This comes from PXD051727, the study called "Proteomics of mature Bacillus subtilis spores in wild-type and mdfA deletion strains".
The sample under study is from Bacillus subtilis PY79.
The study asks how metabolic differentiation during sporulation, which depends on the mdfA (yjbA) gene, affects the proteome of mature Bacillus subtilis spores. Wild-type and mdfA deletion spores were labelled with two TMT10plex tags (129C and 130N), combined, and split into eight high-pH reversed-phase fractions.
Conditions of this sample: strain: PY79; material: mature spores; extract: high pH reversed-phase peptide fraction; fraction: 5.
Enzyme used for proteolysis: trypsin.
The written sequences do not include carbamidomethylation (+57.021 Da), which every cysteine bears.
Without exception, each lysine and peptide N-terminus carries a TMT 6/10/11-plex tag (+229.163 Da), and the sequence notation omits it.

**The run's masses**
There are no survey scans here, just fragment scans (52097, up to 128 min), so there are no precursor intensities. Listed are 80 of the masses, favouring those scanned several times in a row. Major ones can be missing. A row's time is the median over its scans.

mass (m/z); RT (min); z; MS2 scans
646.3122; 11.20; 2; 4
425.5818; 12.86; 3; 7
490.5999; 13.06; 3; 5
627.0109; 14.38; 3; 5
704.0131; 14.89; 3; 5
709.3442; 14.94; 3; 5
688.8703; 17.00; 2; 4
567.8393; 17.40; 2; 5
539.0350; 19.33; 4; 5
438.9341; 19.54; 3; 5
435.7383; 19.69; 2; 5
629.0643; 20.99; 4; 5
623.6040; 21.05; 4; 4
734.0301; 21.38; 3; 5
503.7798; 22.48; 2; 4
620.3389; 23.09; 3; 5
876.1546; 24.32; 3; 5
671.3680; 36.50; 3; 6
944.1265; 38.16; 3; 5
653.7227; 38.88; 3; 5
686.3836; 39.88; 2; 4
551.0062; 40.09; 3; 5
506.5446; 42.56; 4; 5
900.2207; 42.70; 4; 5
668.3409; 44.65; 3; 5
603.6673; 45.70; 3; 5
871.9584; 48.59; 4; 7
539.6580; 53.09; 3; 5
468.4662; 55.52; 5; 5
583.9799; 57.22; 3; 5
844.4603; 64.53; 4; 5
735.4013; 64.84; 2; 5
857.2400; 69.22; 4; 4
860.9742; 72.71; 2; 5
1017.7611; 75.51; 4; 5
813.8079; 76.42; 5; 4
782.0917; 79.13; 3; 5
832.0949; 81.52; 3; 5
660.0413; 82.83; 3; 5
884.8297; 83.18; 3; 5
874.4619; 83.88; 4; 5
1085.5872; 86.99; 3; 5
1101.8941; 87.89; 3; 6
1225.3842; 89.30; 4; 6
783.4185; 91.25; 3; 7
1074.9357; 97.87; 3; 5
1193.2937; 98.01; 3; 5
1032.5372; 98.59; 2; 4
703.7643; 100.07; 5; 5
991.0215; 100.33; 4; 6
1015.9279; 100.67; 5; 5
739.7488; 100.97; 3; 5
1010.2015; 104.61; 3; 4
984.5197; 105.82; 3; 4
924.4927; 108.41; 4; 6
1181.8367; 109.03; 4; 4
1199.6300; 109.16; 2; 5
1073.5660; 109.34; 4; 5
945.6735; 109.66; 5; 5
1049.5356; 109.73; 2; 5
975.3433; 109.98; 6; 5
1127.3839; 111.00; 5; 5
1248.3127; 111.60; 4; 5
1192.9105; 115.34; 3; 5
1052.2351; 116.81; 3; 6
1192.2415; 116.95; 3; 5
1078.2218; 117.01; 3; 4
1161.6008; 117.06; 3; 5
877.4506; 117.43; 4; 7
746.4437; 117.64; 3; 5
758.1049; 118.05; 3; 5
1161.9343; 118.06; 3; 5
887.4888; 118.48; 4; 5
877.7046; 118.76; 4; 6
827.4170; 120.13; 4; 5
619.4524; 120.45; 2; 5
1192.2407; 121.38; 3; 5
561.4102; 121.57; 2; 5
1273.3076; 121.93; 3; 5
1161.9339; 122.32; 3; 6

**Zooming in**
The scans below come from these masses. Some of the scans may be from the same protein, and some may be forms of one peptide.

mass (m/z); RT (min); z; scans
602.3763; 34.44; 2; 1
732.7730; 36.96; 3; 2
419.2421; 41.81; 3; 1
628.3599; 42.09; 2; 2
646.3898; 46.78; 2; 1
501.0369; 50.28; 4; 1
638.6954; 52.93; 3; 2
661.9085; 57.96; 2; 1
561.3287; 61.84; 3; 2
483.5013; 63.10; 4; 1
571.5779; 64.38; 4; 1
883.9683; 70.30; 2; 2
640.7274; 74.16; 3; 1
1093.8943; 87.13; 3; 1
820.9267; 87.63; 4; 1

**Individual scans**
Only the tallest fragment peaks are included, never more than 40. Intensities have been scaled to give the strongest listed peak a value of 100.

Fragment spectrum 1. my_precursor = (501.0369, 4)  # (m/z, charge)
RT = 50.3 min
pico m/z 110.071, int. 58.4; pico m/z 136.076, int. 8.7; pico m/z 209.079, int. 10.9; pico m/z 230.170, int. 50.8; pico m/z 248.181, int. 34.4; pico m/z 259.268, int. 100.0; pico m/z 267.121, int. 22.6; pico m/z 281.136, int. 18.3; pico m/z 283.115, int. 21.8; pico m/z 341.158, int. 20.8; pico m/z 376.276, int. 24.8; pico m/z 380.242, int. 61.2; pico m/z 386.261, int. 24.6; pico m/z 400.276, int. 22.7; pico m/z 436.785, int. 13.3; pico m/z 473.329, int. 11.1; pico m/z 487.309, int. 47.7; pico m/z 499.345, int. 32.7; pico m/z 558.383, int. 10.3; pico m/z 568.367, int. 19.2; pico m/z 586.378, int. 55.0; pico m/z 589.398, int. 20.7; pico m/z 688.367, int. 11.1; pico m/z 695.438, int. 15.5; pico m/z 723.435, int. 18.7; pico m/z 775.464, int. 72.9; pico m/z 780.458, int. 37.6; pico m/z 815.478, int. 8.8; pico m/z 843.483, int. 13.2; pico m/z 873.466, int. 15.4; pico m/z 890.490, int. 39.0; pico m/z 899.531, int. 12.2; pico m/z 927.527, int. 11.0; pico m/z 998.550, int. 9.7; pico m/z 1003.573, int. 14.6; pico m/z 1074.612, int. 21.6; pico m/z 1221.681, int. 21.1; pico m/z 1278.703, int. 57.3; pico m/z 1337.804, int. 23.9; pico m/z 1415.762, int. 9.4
Proposed peptide: GVLSHGFALDGEGRK
Reliability: 0.99
From: Isoleucine--tRNA ligase (ileS, Q45477)
Ions assigned: 775.464: y5; 110.071: H immonium; 1278.703: y10; 586.378: b4; 230.170: intact tag; 890.490: y6; 780.458: b6; 499.345: b3; 376.276: y1; 386.261: b2; 1074.612: y8; 1221.681: y9; 589.398: y3; 568.367: b4-H2O; 723.435: b5; 695.438: a5; 873.466: y6-NH3; 1003.573: y7; 899.531: a7; 927.527: b7; 558.383: a4; 1415.762: y11

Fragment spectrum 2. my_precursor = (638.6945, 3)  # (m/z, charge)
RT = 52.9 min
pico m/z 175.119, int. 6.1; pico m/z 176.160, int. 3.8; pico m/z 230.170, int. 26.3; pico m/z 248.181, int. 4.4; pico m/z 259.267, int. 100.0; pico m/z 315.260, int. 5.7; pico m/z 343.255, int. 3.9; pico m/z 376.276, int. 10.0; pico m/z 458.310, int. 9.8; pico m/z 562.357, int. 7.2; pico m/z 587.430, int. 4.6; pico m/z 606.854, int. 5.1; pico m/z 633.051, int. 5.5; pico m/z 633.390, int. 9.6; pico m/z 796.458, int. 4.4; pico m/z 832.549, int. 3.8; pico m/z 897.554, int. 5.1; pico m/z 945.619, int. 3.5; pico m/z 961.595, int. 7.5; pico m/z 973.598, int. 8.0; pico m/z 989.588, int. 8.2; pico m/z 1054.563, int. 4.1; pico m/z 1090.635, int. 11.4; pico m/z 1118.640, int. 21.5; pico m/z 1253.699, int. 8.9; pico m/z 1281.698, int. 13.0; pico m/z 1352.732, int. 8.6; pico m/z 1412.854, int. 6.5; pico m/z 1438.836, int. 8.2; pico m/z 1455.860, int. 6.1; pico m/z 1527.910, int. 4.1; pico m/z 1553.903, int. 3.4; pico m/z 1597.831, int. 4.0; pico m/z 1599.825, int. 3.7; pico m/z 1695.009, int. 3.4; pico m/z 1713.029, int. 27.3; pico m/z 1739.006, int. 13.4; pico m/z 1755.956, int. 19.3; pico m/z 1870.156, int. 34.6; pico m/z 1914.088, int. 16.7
Proposed peptide: KLCEEYAWK
Reliability: 0.99
From: Isoleucine--tRNA ligase (ileS, Q45477)
Ions assigned: 230.170: intact tag; 1118.640: b5; 1914.088: parent; 1281.698: b6; 1090.635: a5; 376.276: y1; 633.390: y3; 1253.699: a6; 1352.732: b7; 989.588: b4; 961.595: a4; 562.357: y2; 587.430: b1; 796.458: y4; 832.549: a3

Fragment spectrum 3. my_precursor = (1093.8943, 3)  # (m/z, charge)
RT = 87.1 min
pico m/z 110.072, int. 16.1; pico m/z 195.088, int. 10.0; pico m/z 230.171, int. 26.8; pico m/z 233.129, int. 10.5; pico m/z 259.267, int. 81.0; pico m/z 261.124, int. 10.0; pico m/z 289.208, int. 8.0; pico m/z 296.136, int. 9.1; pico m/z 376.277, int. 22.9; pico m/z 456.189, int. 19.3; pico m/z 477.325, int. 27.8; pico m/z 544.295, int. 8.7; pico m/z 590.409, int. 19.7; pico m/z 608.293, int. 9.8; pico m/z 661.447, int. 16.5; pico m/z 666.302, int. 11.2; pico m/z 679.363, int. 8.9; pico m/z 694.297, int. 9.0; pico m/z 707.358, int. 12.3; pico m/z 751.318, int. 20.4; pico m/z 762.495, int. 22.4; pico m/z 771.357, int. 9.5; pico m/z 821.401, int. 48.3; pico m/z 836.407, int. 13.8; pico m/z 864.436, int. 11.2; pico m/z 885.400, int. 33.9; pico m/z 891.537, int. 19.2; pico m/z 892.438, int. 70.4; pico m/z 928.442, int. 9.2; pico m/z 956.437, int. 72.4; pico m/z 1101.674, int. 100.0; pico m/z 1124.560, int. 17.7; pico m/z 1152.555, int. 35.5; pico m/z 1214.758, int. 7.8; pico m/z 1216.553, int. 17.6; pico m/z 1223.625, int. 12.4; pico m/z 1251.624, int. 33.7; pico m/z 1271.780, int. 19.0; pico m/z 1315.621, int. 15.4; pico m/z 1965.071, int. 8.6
Proposed peptide: SM[+15.9949]SGYNAPYVPGWDTHGLPIETALTK
Reliability: 0.99
From: Isoleucine--tRNA ligase (ileS, Q45477)
Ions assigned: 1101.674: y8; 956.437: b7; 892.438: b7-CH4SO; 821.401: b6-CH4SO; 1152.555: b9-CH4SO; 885.400: b6; 1251.624: b10-CH4SO; 477.325: y2; 230.171: intact tag; 376.277: y1; 762.495: y5; 590.409: y3; 456.189: internal PGWD; 891.537: y6; 1271.780: y10; 1216.553: b9; 661.447: y4; 110.072: H immonium; 1315.621: b10; 707.358: b5-CH4SO; 233.129: internal PY-CO; 261.124: internal PY; 195.088: internal HG; 608.293: b4; 771.357: b5; 928.442: a7; 296.136: internal THG; 694.297: internal PGWDTH; 544.295: b4-CH4SO; 1965.071: y16; 289.208: a1; 1214.758: y9

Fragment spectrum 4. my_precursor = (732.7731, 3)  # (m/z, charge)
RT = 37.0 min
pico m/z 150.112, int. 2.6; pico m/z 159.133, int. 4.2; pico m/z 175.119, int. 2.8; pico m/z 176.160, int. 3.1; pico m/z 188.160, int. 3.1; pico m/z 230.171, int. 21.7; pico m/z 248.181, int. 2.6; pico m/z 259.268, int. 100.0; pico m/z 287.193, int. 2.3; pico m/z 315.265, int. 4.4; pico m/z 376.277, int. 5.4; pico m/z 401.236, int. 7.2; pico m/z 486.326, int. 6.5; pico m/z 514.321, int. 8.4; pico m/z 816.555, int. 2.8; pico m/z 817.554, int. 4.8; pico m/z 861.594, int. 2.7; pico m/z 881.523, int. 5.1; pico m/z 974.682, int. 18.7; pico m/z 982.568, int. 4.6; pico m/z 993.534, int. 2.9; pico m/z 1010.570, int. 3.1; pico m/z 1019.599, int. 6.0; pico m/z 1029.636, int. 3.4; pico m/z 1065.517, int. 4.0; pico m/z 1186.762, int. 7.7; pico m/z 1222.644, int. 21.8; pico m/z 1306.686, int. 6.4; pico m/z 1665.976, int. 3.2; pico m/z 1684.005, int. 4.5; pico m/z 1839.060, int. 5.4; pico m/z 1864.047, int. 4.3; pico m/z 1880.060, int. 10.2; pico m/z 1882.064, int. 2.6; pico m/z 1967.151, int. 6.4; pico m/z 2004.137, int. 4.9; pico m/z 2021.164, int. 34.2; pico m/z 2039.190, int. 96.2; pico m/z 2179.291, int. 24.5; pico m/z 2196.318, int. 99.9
Proposed peptide: GNLPNREPDIQKK
Reliability: 0.99
From: Isoleucine--tRNA ligase (ileS, Q45477)
Ions assigned: 2196.318: parent; 1222.644: b9; 230.171: intact tag; 974.682: y4; 514.321: b3; 1186.762: y6; 401.236: b2; 486.326: a3; 376.277: y1; 881.523: b6; 982.568: a7; 1665.976: y10-NH3; 1010.570: b7; 993.534: b7-NH3; 861.594: y3; 287.193: b1

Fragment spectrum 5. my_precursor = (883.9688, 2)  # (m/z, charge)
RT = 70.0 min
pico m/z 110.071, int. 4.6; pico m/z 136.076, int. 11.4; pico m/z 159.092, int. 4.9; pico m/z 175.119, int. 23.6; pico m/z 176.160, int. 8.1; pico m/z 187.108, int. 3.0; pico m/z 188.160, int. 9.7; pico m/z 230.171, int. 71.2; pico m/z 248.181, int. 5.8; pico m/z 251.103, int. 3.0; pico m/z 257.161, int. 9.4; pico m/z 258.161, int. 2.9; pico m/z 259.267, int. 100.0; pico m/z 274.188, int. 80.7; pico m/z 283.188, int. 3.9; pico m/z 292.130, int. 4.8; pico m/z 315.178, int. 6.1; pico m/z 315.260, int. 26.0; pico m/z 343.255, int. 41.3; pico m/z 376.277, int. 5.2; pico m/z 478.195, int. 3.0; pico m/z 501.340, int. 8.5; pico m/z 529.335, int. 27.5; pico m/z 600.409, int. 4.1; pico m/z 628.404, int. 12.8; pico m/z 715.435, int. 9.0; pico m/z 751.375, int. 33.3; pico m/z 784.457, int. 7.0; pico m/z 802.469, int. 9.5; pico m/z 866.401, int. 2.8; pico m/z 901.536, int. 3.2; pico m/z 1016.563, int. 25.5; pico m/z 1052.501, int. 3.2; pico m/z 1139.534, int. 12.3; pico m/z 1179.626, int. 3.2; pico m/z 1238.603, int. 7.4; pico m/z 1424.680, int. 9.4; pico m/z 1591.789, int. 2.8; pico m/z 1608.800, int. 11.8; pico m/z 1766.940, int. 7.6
Proposed peptide: LWVSSVDYQADVR
Reliability: 0.99
From: Isoleucine--tRNA ligase (ileS, Q45477)
Ions assigned: 274.188: y2; 230.171: intact tag; 343.255: b1; 751.375: y6; 529.335: b2; 315.260: a1; 1016.563: b7; 175.119: y1; 628.404: b3; 1139.534: y10; 136.076: Y immonium; 802.469: b5; 257.161: y2-NH3; 1424.680: y12; 715.435: b4; 501.340: a2; 1766.940: parent; 1238.603: y11; 784.457: b5-H2O; 159.092: W immonium; 292.130: internal YQ; 600.409: a3; 1179.626: b8; 901.536: b6; 1052.501: y9; 187.108: internal VS; 478.195: internal DYQA; 866.401: y7

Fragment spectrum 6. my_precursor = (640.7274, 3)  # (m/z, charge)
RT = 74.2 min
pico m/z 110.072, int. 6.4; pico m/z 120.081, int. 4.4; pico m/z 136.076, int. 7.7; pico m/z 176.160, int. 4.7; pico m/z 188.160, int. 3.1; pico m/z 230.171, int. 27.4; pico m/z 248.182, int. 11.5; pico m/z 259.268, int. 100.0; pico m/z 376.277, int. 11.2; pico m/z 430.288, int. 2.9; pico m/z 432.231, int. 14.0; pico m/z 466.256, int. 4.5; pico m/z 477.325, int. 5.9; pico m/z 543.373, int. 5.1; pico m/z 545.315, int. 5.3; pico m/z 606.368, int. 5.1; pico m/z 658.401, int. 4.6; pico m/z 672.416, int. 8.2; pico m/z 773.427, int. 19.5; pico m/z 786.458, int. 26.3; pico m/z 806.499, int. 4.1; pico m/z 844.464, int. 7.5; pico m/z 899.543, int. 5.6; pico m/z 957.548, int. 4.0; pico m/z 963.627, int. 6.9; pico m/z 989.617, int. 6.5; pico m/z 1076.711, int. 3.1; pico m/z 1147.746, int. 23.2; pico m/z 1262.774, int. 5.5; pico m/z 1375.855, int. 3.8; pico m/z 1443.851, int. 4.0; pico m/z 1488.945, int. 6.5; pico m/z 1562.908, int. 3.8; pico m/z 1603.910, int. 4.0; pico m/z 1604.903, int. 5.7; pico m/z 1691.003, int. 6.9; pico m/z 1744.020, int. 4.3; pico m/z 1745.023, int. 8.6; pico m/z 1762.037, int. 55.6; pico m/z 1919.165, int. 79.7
Proposed peptide: SDLLDAIKETK
Reliability: 0.99
From: Isoleucine--tRNA ligase (ileS, Q45477)
Ions assigned: 230.171: intact tag; 1147.746: y6; 773.427: b5; 432.231: b2; 376.277: y1; 844.464: b6; 963.627: y4; 1488.945: y9; 477.325: y2; 1262.774: y7; 545.315: b3; 606.368: y3; 658.401: b4; 1443.851: b9; 957.548: b7; 1375.855: y8; 1076.711: y5

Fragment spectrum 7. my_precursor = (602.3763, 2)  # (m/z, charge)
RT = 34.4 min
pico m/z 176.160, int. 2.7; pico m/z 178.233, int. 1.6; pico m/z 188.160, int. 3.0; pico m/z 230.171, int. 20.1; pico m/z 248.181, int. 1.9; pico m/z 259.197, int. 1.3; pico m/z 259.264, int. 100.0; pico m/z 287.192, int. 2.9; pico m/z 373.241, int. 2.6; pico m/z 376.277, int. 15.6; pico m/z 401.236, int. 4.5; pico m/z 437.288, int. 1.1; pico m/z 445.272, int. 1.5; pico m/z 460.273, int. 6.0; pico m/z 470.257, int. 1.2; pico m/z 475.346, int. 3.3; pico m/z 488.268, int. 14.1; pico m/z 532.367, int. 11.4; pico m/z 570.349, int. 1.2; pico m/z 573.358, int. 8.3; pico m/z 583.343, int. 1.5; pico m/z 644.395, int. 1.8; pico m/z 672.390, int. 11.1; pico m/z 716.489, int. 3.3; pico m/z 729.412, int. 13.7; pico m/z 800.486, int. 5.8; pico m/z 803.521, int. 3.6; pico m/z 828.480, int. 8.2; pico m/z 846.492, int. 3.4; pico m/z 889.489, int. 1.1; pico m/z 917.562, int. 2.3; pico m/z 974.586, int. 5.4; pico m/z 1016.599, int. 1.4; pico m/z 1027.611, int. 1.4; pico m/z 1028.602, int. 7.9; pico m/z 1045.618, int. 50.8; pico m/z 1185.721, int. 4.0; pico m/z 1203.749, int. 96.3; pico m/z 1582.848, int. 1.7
Proposed peptide: GNSIAGVK
Reliability: 0.99
From: Glutaminase 2 (glsA2, O07637)
Ions assigned: 1203.749: parent; 230.171: intact tag; 376.277: y1; 488.268: b3; 729.412: b6; 532.367: y3; 672.390: b5; 828.480: b7; 460.273: a3; 800.486: a7; 401.236: b2; 803.521: y6; 475.346: y2; 716.489: y5; 287.192: b1; 373.241: a2; 917.562: y7; 644.395: a5; 583.343: b4-H2O; 259.197: a1; 470.257: b3-H2O

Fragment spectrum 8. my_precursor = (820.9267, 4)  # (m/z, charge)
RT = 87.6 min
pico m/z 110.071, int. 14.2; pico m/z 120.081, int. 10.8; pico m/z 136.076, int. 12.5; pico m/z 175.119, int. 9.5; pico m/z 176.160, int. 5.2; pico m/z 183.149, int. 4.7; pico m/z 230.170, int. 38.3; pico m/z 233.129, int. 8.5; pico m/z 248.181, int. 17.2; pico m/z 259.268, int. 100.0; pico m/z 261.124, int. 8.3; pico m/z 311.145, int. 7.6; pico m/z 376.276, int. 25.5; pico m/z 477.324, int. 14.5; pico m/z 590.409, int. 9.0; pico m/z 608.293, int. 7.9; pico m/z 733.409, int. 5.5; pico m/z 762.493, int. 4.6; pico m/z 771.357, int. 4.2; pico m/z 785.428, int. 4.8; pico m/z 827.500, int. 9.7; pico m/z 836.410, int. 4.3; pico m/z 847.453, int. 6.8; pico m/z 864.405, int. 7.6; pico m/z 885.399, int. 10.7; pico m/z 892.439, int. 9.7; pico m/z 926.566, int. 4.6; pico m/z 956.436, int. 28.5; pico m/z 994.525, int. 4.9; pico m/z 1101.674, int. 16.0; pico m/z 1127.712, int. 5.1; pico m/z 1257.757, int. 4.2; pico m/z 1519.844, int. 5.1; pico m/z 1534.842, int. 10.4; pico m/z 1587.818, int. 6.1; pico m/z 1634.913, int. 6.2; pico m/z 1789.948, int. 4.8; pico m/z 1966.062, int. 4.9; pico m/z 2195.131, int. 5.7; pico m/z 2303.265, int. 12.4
Proposed peptide: SM[+15.9949]SGYNAPYVPGWDTHGLPIETALTK isolated at M+1
Reliability: 0.90
From: Isoleucine--tRNA ligase (ileS, Q45477)
Ions assigned: 230.170: intact tag; 956.436: b7; 376.276: y1; 1101.674: y8; 477.324: y2; 110.071: H immonium; 136.076: Y immonium; 885.399: b6; 892.439: b7-CH4SO; 590.409: y3; 608.293: b4; 762.493: y5; 771.357: b5

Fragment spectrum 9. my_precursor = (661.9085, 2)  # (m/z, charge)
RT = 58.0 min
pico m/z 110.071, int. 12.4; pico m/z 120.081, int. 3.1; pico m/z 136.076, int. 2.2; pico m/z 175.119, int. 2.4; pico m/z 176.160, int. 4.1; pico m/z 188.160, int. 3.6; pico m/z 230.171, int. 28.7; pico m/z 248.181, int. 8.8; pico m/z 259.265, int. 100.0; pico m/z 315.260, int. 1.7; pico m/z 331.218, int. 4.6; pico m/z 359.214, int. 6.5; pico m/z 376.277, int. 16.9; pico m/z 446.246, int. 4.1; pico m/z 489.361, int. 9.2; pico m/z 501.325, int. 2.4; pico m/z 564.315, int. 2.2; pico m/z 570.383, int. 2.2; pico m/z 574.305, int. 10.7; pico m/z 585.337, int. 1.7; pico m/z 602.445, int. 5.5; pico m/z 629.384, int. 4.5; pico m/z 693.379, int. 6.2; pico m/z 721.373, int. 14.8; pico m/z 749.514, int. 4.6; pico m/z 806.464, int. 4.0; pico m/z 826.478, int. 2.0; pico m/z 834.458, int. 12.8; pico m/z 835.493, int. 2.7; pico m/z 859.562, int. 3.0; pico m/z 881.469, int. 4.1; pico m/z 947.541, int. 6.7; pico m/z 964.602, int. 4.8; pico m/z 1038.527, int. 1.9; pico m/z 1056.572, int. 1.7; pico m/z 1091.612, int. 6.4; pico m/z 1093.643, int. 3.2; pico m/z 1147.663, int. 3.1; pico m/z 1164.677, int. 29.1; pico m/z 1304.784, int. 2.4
Proposed peptide: ESQFLLK
Reliability: 0.99
From: IMPACT family member YvyE (yvyE, P32437)
Ions assigned: 230.171: intact tag; 376.277: y1; 721.373: b4; 834.458: b5; 574.305: b3; 489.361: y2; 947.541: b6; 359.214: b1; 693.379: a4; 602.445: y3; 964.602: y6; 749.514: y4; 331.218: a1; 446.246: b2; 806.464: a5; 120.081: F immonium

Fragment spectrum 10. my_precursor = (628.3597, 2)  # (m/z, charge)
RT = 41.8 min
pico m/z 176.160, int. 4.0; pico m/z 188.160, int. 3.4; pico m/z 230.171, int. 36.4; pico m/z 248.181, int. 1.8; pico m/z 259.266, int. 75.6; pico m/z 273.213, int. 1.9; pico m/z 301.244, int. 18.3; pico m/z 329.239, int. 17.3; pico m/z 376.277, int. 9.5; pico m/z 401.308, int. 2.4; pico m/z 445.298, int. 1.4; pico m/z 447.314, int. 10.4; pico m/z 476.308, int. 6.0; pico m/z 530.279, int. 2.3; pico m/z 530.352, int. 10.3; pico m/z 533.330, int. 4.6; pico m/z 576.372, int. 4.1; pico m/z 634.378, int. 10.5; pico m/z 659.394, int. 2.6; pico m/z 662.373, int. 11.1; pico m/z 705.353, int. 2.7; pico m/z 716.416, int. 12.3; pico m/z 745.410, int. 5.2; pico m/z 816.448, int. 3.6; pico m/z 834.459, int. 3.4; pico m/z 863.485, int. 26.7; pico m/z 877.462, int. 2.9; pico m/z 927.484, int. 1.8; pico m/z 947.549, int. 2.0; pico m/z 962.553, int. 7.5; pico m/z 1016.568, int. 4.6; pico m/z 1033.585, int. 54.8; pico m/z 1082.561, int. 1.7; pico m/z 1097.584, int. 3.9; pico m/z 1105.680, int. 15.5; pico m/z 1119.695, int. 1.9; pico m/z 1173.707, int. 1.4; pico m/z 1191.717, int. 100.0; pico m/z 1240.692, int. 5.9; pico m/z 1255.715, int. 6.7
Proposed peptide: VFGEM[+15.9949]AK
Reliability: 0.99
From: Isoleucine--tRNA ligase (ileS, Q45477)
Ions assigned: 230.171: intact tag; 863.485: y6-CH4SO; 301.244: a1; 329.239: b1; 716.416: y5-CH4SO; 662.373: b4; 634.378: a4; 447.314: y2; 530.352: y3-CH4SO; 376.277: y1; 1255.715: parent; 476.308: b2; 745.410: b5-CH4SO; 533.330: b3; 816.448: b6-CH4SO; 659.394: y4-CH4SO; 927.484: y6

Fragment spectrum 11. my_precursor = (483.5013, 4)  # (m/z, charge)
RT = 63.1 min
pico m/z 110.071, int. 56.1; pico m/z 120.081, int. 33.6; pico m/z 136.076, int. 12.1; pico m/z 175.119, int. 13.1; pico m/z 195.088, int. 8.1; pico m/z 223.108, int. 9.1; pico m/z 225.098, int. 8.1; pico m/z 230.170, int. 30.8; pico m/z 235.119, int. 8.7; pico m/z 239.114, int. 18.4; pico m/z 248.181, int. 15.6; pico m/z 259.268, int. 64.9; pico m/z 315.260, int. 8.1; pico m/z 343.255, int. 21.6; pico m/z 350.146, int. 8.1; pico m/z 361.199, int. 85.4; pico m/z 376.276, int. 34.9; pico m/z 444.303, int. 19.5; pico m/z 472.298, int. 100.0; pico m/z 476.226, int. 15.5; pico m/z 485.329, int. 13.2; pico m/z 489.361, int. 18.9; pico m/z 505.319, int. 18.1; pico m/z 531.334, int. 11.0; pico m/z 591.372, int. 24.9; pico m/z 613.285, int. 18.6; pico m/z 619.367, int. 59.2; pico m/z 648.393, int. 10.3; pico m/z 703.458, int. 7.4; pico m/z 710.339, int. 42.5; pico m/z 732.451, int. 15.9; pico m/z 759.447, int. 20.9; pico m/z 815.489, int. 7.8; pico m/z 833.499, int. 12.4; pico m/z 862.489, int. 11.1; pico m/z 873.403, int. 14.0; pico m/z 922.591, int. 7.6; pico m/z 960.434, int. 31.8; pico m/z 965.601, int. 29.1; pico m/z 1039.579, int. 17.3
Proposed peptide: LEFITHSYPHDWR isolated at M+1
Reliability: 0.99
From: Isoleucine--tRNA ligase (ileS, Q45477)
Ions assigned: 472.298: b2; 361.199: y2; 619.367: b3; 110.071: H immonium; 710.339: y5; 120.081: F immonium; 960.434: y7; 230.170: intact tag; 591.372: a3; 343.255: b1; 444.303: a2; 613.285: y4; 239.114: internal TH; 1039.579: b7-H2O; 732.451: b4; 476.226: y3; 873.403: y6; 175.119: y1; 833.499: b5; 136.076: Y immonium; 235.119: internal PH; 225.098: internal HS; 315.260: a1; 350.146: internal PHD; 815.489: b5-H2O

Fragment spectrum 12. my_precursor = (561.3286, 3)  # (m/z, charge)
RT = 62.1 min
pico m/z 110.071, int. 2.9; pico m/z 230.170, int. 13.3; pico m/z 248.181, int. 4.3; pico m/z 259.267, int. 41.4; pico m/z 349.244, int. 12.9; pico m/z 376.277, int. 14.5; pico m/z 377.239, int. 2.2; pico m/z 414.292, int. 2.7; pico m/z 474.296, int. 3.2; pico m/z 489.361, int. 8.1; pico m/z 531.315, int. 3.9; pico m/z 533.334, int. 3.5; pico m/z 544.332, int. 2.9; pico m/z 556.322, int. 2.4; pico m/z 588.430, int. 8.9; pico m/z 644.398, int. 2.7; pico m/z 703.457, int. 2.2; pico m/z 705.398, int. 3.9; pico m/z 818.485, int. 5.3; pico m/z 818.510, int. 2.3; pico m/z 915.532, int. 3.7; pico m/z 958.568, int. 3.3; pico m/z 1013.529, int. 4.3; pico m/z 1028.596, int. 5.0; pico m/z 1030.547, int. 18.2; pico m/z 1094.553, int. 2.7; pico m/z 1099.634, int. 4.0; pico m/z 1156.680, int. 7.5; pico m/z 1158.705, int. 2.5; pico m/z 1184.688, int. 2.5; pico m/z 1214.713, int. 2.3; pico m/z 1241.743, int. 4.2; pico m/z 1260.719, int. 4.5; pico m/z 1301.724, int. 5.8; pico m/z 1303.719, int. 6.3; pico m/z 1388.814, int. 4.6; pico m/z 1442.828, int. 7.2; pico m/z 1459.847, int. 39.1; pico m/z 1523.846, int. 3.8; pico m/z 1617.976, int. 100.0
Proposed peptide: FM[+15.9949]ALRDDVLK
Reliability: 0.99
From: Isoleucine--tRNA ligase (ileS, Q45477)
Ions assigned: 376.277: y1; 230.170: intact tag; 349.244: a1; 588.430: y3; 489.361: y2; 818.485: y5; 1241.743: y9-CH4SO; 531.315: b3-CH4SO; 915.532: b6-CH4SO; 1094.553: b7; 644.398: b4-CH4SO; 1158.705: y8; 703.457: y4; 377.239: b1

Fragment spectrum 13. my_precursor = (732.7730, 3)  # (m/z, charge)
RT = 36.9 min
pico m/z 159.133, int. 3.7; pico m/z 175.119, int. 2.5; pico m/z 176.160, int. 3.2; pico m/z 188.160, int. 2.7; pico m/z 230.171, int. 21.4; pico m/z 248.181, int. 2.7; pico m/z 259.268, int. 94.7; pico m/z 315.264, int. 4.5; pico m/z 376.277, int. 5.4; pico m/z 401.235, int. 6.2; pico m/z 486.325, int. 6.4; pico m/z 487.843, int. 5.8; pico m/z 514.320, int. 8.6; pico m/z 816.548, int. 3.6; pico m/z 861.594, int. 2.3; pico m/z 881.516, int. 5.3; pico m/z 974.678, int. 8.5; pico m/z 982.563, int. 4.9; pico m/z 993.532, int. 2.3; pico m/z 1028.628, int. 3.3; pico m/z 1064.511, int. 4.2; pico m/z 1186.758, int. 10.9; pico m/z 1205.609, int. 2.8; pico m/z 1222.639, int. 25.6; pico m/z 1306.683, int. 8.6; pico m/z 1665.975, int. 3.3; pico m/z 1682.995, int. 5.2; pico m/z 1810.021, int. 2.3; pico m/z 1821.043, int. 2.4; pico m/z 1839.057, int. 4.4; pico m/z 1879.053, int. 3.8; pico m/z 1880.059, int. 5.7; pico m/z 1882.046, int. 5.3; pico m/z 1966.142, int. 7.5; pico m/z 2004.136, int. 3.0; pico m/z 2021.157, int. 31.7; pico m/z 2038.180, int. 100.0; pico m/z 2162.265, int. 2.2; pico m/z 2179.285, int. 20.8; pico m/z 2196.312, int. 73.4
Same precursor as scan 4 and at about the same time. Recurring here: scan 4's b2, b3, b6, b9, y1, y3, y4 and y6.
Proposed peptide: GNLPNREPDIQKK
Reliability: 0.99
From: Isoleucine--tRNA ligase (ileS, Q45477)
Ions assigned: 2196.312: parent; 1222.639: b9; 230.171: intact tag; 1186.758: y6; 514.320: b3; 974.678: y4; 486.325: a3; 401.235: b2; 487.843: y4 2+; 376.277: y1; 881.516: b6; 1682.995: y10; 1665.975: y10-NH3; 1205.609: b9-NH3; 1821.043: b12; 861.594: y3; 993.532: b7-NH3

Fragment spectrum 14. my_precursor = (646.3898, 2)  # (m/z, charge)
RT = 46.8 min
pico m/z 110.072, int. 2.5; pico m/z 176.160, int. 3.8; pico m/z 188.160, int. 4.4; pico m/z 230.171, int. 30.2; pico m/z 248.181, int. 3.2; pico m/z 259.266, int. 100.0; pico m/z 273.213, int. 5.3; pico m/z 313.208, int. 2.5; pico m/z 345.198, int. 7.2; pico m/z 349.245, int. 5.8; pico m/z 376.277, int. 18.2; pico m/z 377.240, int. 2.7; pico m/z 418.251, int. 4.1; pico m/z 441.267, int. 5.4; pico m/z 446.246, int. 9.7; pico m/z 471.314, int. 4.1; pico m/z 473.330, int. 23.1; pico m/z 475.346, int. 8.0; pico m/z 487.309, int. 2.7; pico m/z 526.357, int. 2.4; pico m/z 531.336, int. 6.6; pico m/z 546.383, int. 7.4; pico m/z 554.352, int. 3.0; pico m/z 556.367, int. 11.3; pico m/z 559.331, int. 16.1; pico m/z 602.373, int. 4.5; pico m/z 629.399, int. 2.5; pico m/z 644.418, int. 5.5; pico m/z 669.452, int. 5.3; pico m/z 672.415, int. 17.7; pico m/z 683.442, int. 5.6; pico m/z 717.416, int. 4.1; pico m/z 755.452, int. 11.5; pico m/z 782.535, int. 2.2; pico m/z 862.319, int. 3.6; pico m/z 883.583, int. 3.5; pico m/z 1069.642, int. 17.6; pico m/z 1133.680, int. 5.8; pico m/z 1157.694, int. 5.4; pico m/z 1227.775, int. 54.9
Proposed peptide: DTLLM[+15.9949]PK
Reliability: 0.99
From: Isoleucine--tRNA ligase (ileS, Q45477)
Ions assigned: 230.171: intact tag; 473.330: y2; 376.277: y1; 672.415: b4; 559.331: b3; 755.452: b5-CH4SO; 556.367: y3-CH4SO; 446.246: b2; 345.198: b1; 531.336: a3; 644.418: a4; 669.452: y4-CH4SO; 418.251: a2; 883.583: y6-CH4SO; 782.535: y5-CH4SO

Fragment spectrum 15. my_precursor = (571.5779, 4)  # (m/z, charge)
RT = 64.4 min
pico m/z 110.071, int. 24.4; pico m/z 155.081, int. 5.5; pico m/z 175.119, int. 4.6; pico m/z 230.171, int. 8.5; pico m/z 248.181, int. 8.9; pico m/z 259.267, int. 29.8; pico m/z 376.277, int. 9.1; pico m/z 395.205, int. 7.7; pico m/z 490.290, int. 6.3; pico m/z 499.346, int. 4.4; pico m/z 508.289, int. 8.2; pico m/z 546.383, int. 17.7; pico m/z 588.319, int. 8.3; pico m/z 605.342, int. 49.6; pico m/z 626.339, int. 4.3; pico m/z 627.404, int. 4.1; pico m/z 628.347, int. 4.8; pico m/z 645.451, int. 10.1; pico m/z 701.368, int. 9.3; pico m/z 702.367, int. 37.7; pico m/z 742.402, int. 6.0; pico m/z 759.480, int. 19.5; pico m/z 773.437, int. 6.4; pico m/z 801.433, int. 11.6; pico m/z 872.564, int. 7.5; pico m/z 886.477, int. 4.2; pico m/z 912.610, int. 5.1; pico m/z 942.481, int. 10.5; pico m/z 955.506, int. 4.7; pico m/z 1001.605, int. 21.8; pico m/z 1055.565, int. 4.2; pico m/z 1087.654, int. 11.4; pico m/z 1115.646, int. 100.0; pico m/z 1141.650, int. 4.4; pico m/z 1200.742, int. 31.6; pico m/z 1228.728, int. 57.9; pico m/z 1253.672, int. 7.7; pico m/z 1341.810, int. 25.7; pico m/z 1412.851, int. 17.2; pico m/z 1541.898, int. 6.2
Proposed peptide: GKDLENIIAEHPLYGR
Reliability: 0.99
From: Isoleucine--tRNA ligase (ileS, Q45477)
Ions assigned: 1115.646: b6; 1228.728: b7; 605.342: y5; 1200.742: a7; 1341.810: b8; 110.071: H immonium; 1001.605: b5; 759.480: b3; 1412.851: b9; 1087.654: a6; 942.481: y8; 230.171: intact tag; 588.319: y5-NH3; 508.289: y4; 395.205: y3; 872.564: b4; 1541.898: b10; 742.402: y6; 175.119: y1; 1055.565: y9
Likely interfering peptide: AGTENVPGIVGLK, charge 3, m/z 571.68; its peaks: 376.277: y1; 546.383: y3; 645.451: y4; 702.367: b5; 801.433: b6; 912.610: y7; 955.506: b8

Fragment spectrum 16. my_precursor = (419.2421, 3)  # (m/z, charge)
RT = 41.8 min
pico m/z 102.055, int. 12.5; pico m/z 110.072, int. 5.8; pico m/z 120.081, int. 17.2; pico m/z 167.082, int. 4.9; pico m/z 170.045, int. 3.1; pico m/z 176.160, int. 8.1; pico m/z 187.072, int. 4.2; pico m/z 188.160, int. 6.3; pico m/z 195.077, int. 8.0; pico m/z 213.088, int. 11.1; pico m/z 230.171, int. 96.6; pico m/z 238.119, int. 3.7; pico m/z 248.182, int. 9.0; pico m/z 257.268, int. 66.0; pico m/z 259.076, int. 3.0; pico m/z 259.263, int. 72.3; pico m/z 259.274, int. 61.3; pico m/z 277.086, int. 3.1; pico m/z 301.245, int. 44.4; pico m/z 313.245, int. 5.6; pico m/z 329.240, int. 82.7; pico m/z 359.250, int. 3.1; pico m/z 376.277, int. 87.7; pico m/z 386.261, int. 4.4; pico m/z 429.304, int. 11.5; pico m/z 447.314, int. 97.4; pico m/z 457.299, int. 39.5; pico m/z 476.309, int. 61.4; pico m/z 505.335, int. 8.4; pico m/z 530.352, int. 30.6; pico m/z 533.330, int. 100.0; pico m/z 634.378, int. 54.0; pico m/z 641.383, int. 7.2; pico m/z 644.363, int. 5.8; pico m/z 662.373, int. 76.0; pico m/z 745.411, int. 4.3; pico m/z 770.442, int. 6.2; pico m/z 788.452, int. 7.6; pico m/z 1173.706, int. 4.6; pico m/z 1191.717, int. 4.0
Same neutral mass as scan 10, in a different charge state and at about the same time. Shared peaks include that scan's b1, b2, b3, b4, y1 and y2.
Proposed peptide: VFGEM[+15.9949]AK
Reliability: 0.99
From: Isoleucine--tRNA ligase (ileS, Q45477)
Ions assigned: 533.330: b3; 447.314: y2; 230.171: intact tag; 376.277: y1; 329.240: b1; 662.373: b4; 476.309: b2; 634.378: a4; 301.245: a1; 530.352: y3-CH4SO; 120.081: F immonium; 102.055: E immonium; 429.304: y2-H2O; 505.335: a3; 644.363: b4-H2O; 745.411: b5-CH4SO; 187.072: internal GE; 277.086: internal EM[+15.9949]; 359.250: y1-NH3; 259.076: internal EM[+15.9949]-H2O

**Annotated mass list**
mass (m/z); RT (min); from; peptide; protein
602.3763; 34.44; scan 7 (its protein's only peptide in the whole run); GNSIAGVK; glsA2 (rests on one peptide)
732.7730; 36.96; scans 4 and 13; GNLPNREPDIQKK; ileS
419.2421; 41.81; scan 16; VFGEM[+15.9949]AK; ileS
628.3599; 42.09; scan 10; VFGEM[+15.9949]AK; ileS
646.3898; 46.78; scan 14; DTLLM[+15.9949]PK; ileS
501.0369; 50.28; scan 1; GVLSHGFALDGEGRK; ileS
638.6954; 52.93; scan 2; KLCEEYAWK; ileS
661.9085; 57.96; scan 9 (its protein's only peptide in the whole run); ESQFLLK; yvyE (rests on one peptide)
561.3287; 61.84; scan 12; FM[+15.9949]ALRDDVLK; ileS
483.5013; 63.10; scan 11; LEFITHSYPHDWR isolated at M+1; ileS
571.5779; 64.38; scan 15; GKDLENIIAEHPLYGR; ileS
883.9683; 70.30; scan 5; LWVSSVDYQADVR; ileS
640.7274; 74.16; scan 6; SDLLDAIKETK; ileS
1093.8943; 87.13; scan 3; SM[+15.9949]SGYNAPYVPGWDTHGLPIETALTK; ileS
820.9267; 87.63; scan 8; SM[+15.9949]SGYNAPYVPGWDTHGLPIETALTK isolated at M+1; ileS

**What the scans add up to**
- Scans 1, 2, 3, 4, 5, 6, 8, 10, 11, 12, 13, 14, 15 and 16: 11 peptides of Isoleucine--tRNA ligase (ileS, Q45477). These scans cover residues 5-11, 18-30, 82-107, 123-131, 167-173, 289-304, 386-398, 420-430, 580-594, 619-631 and 802-811 of its 921 residues.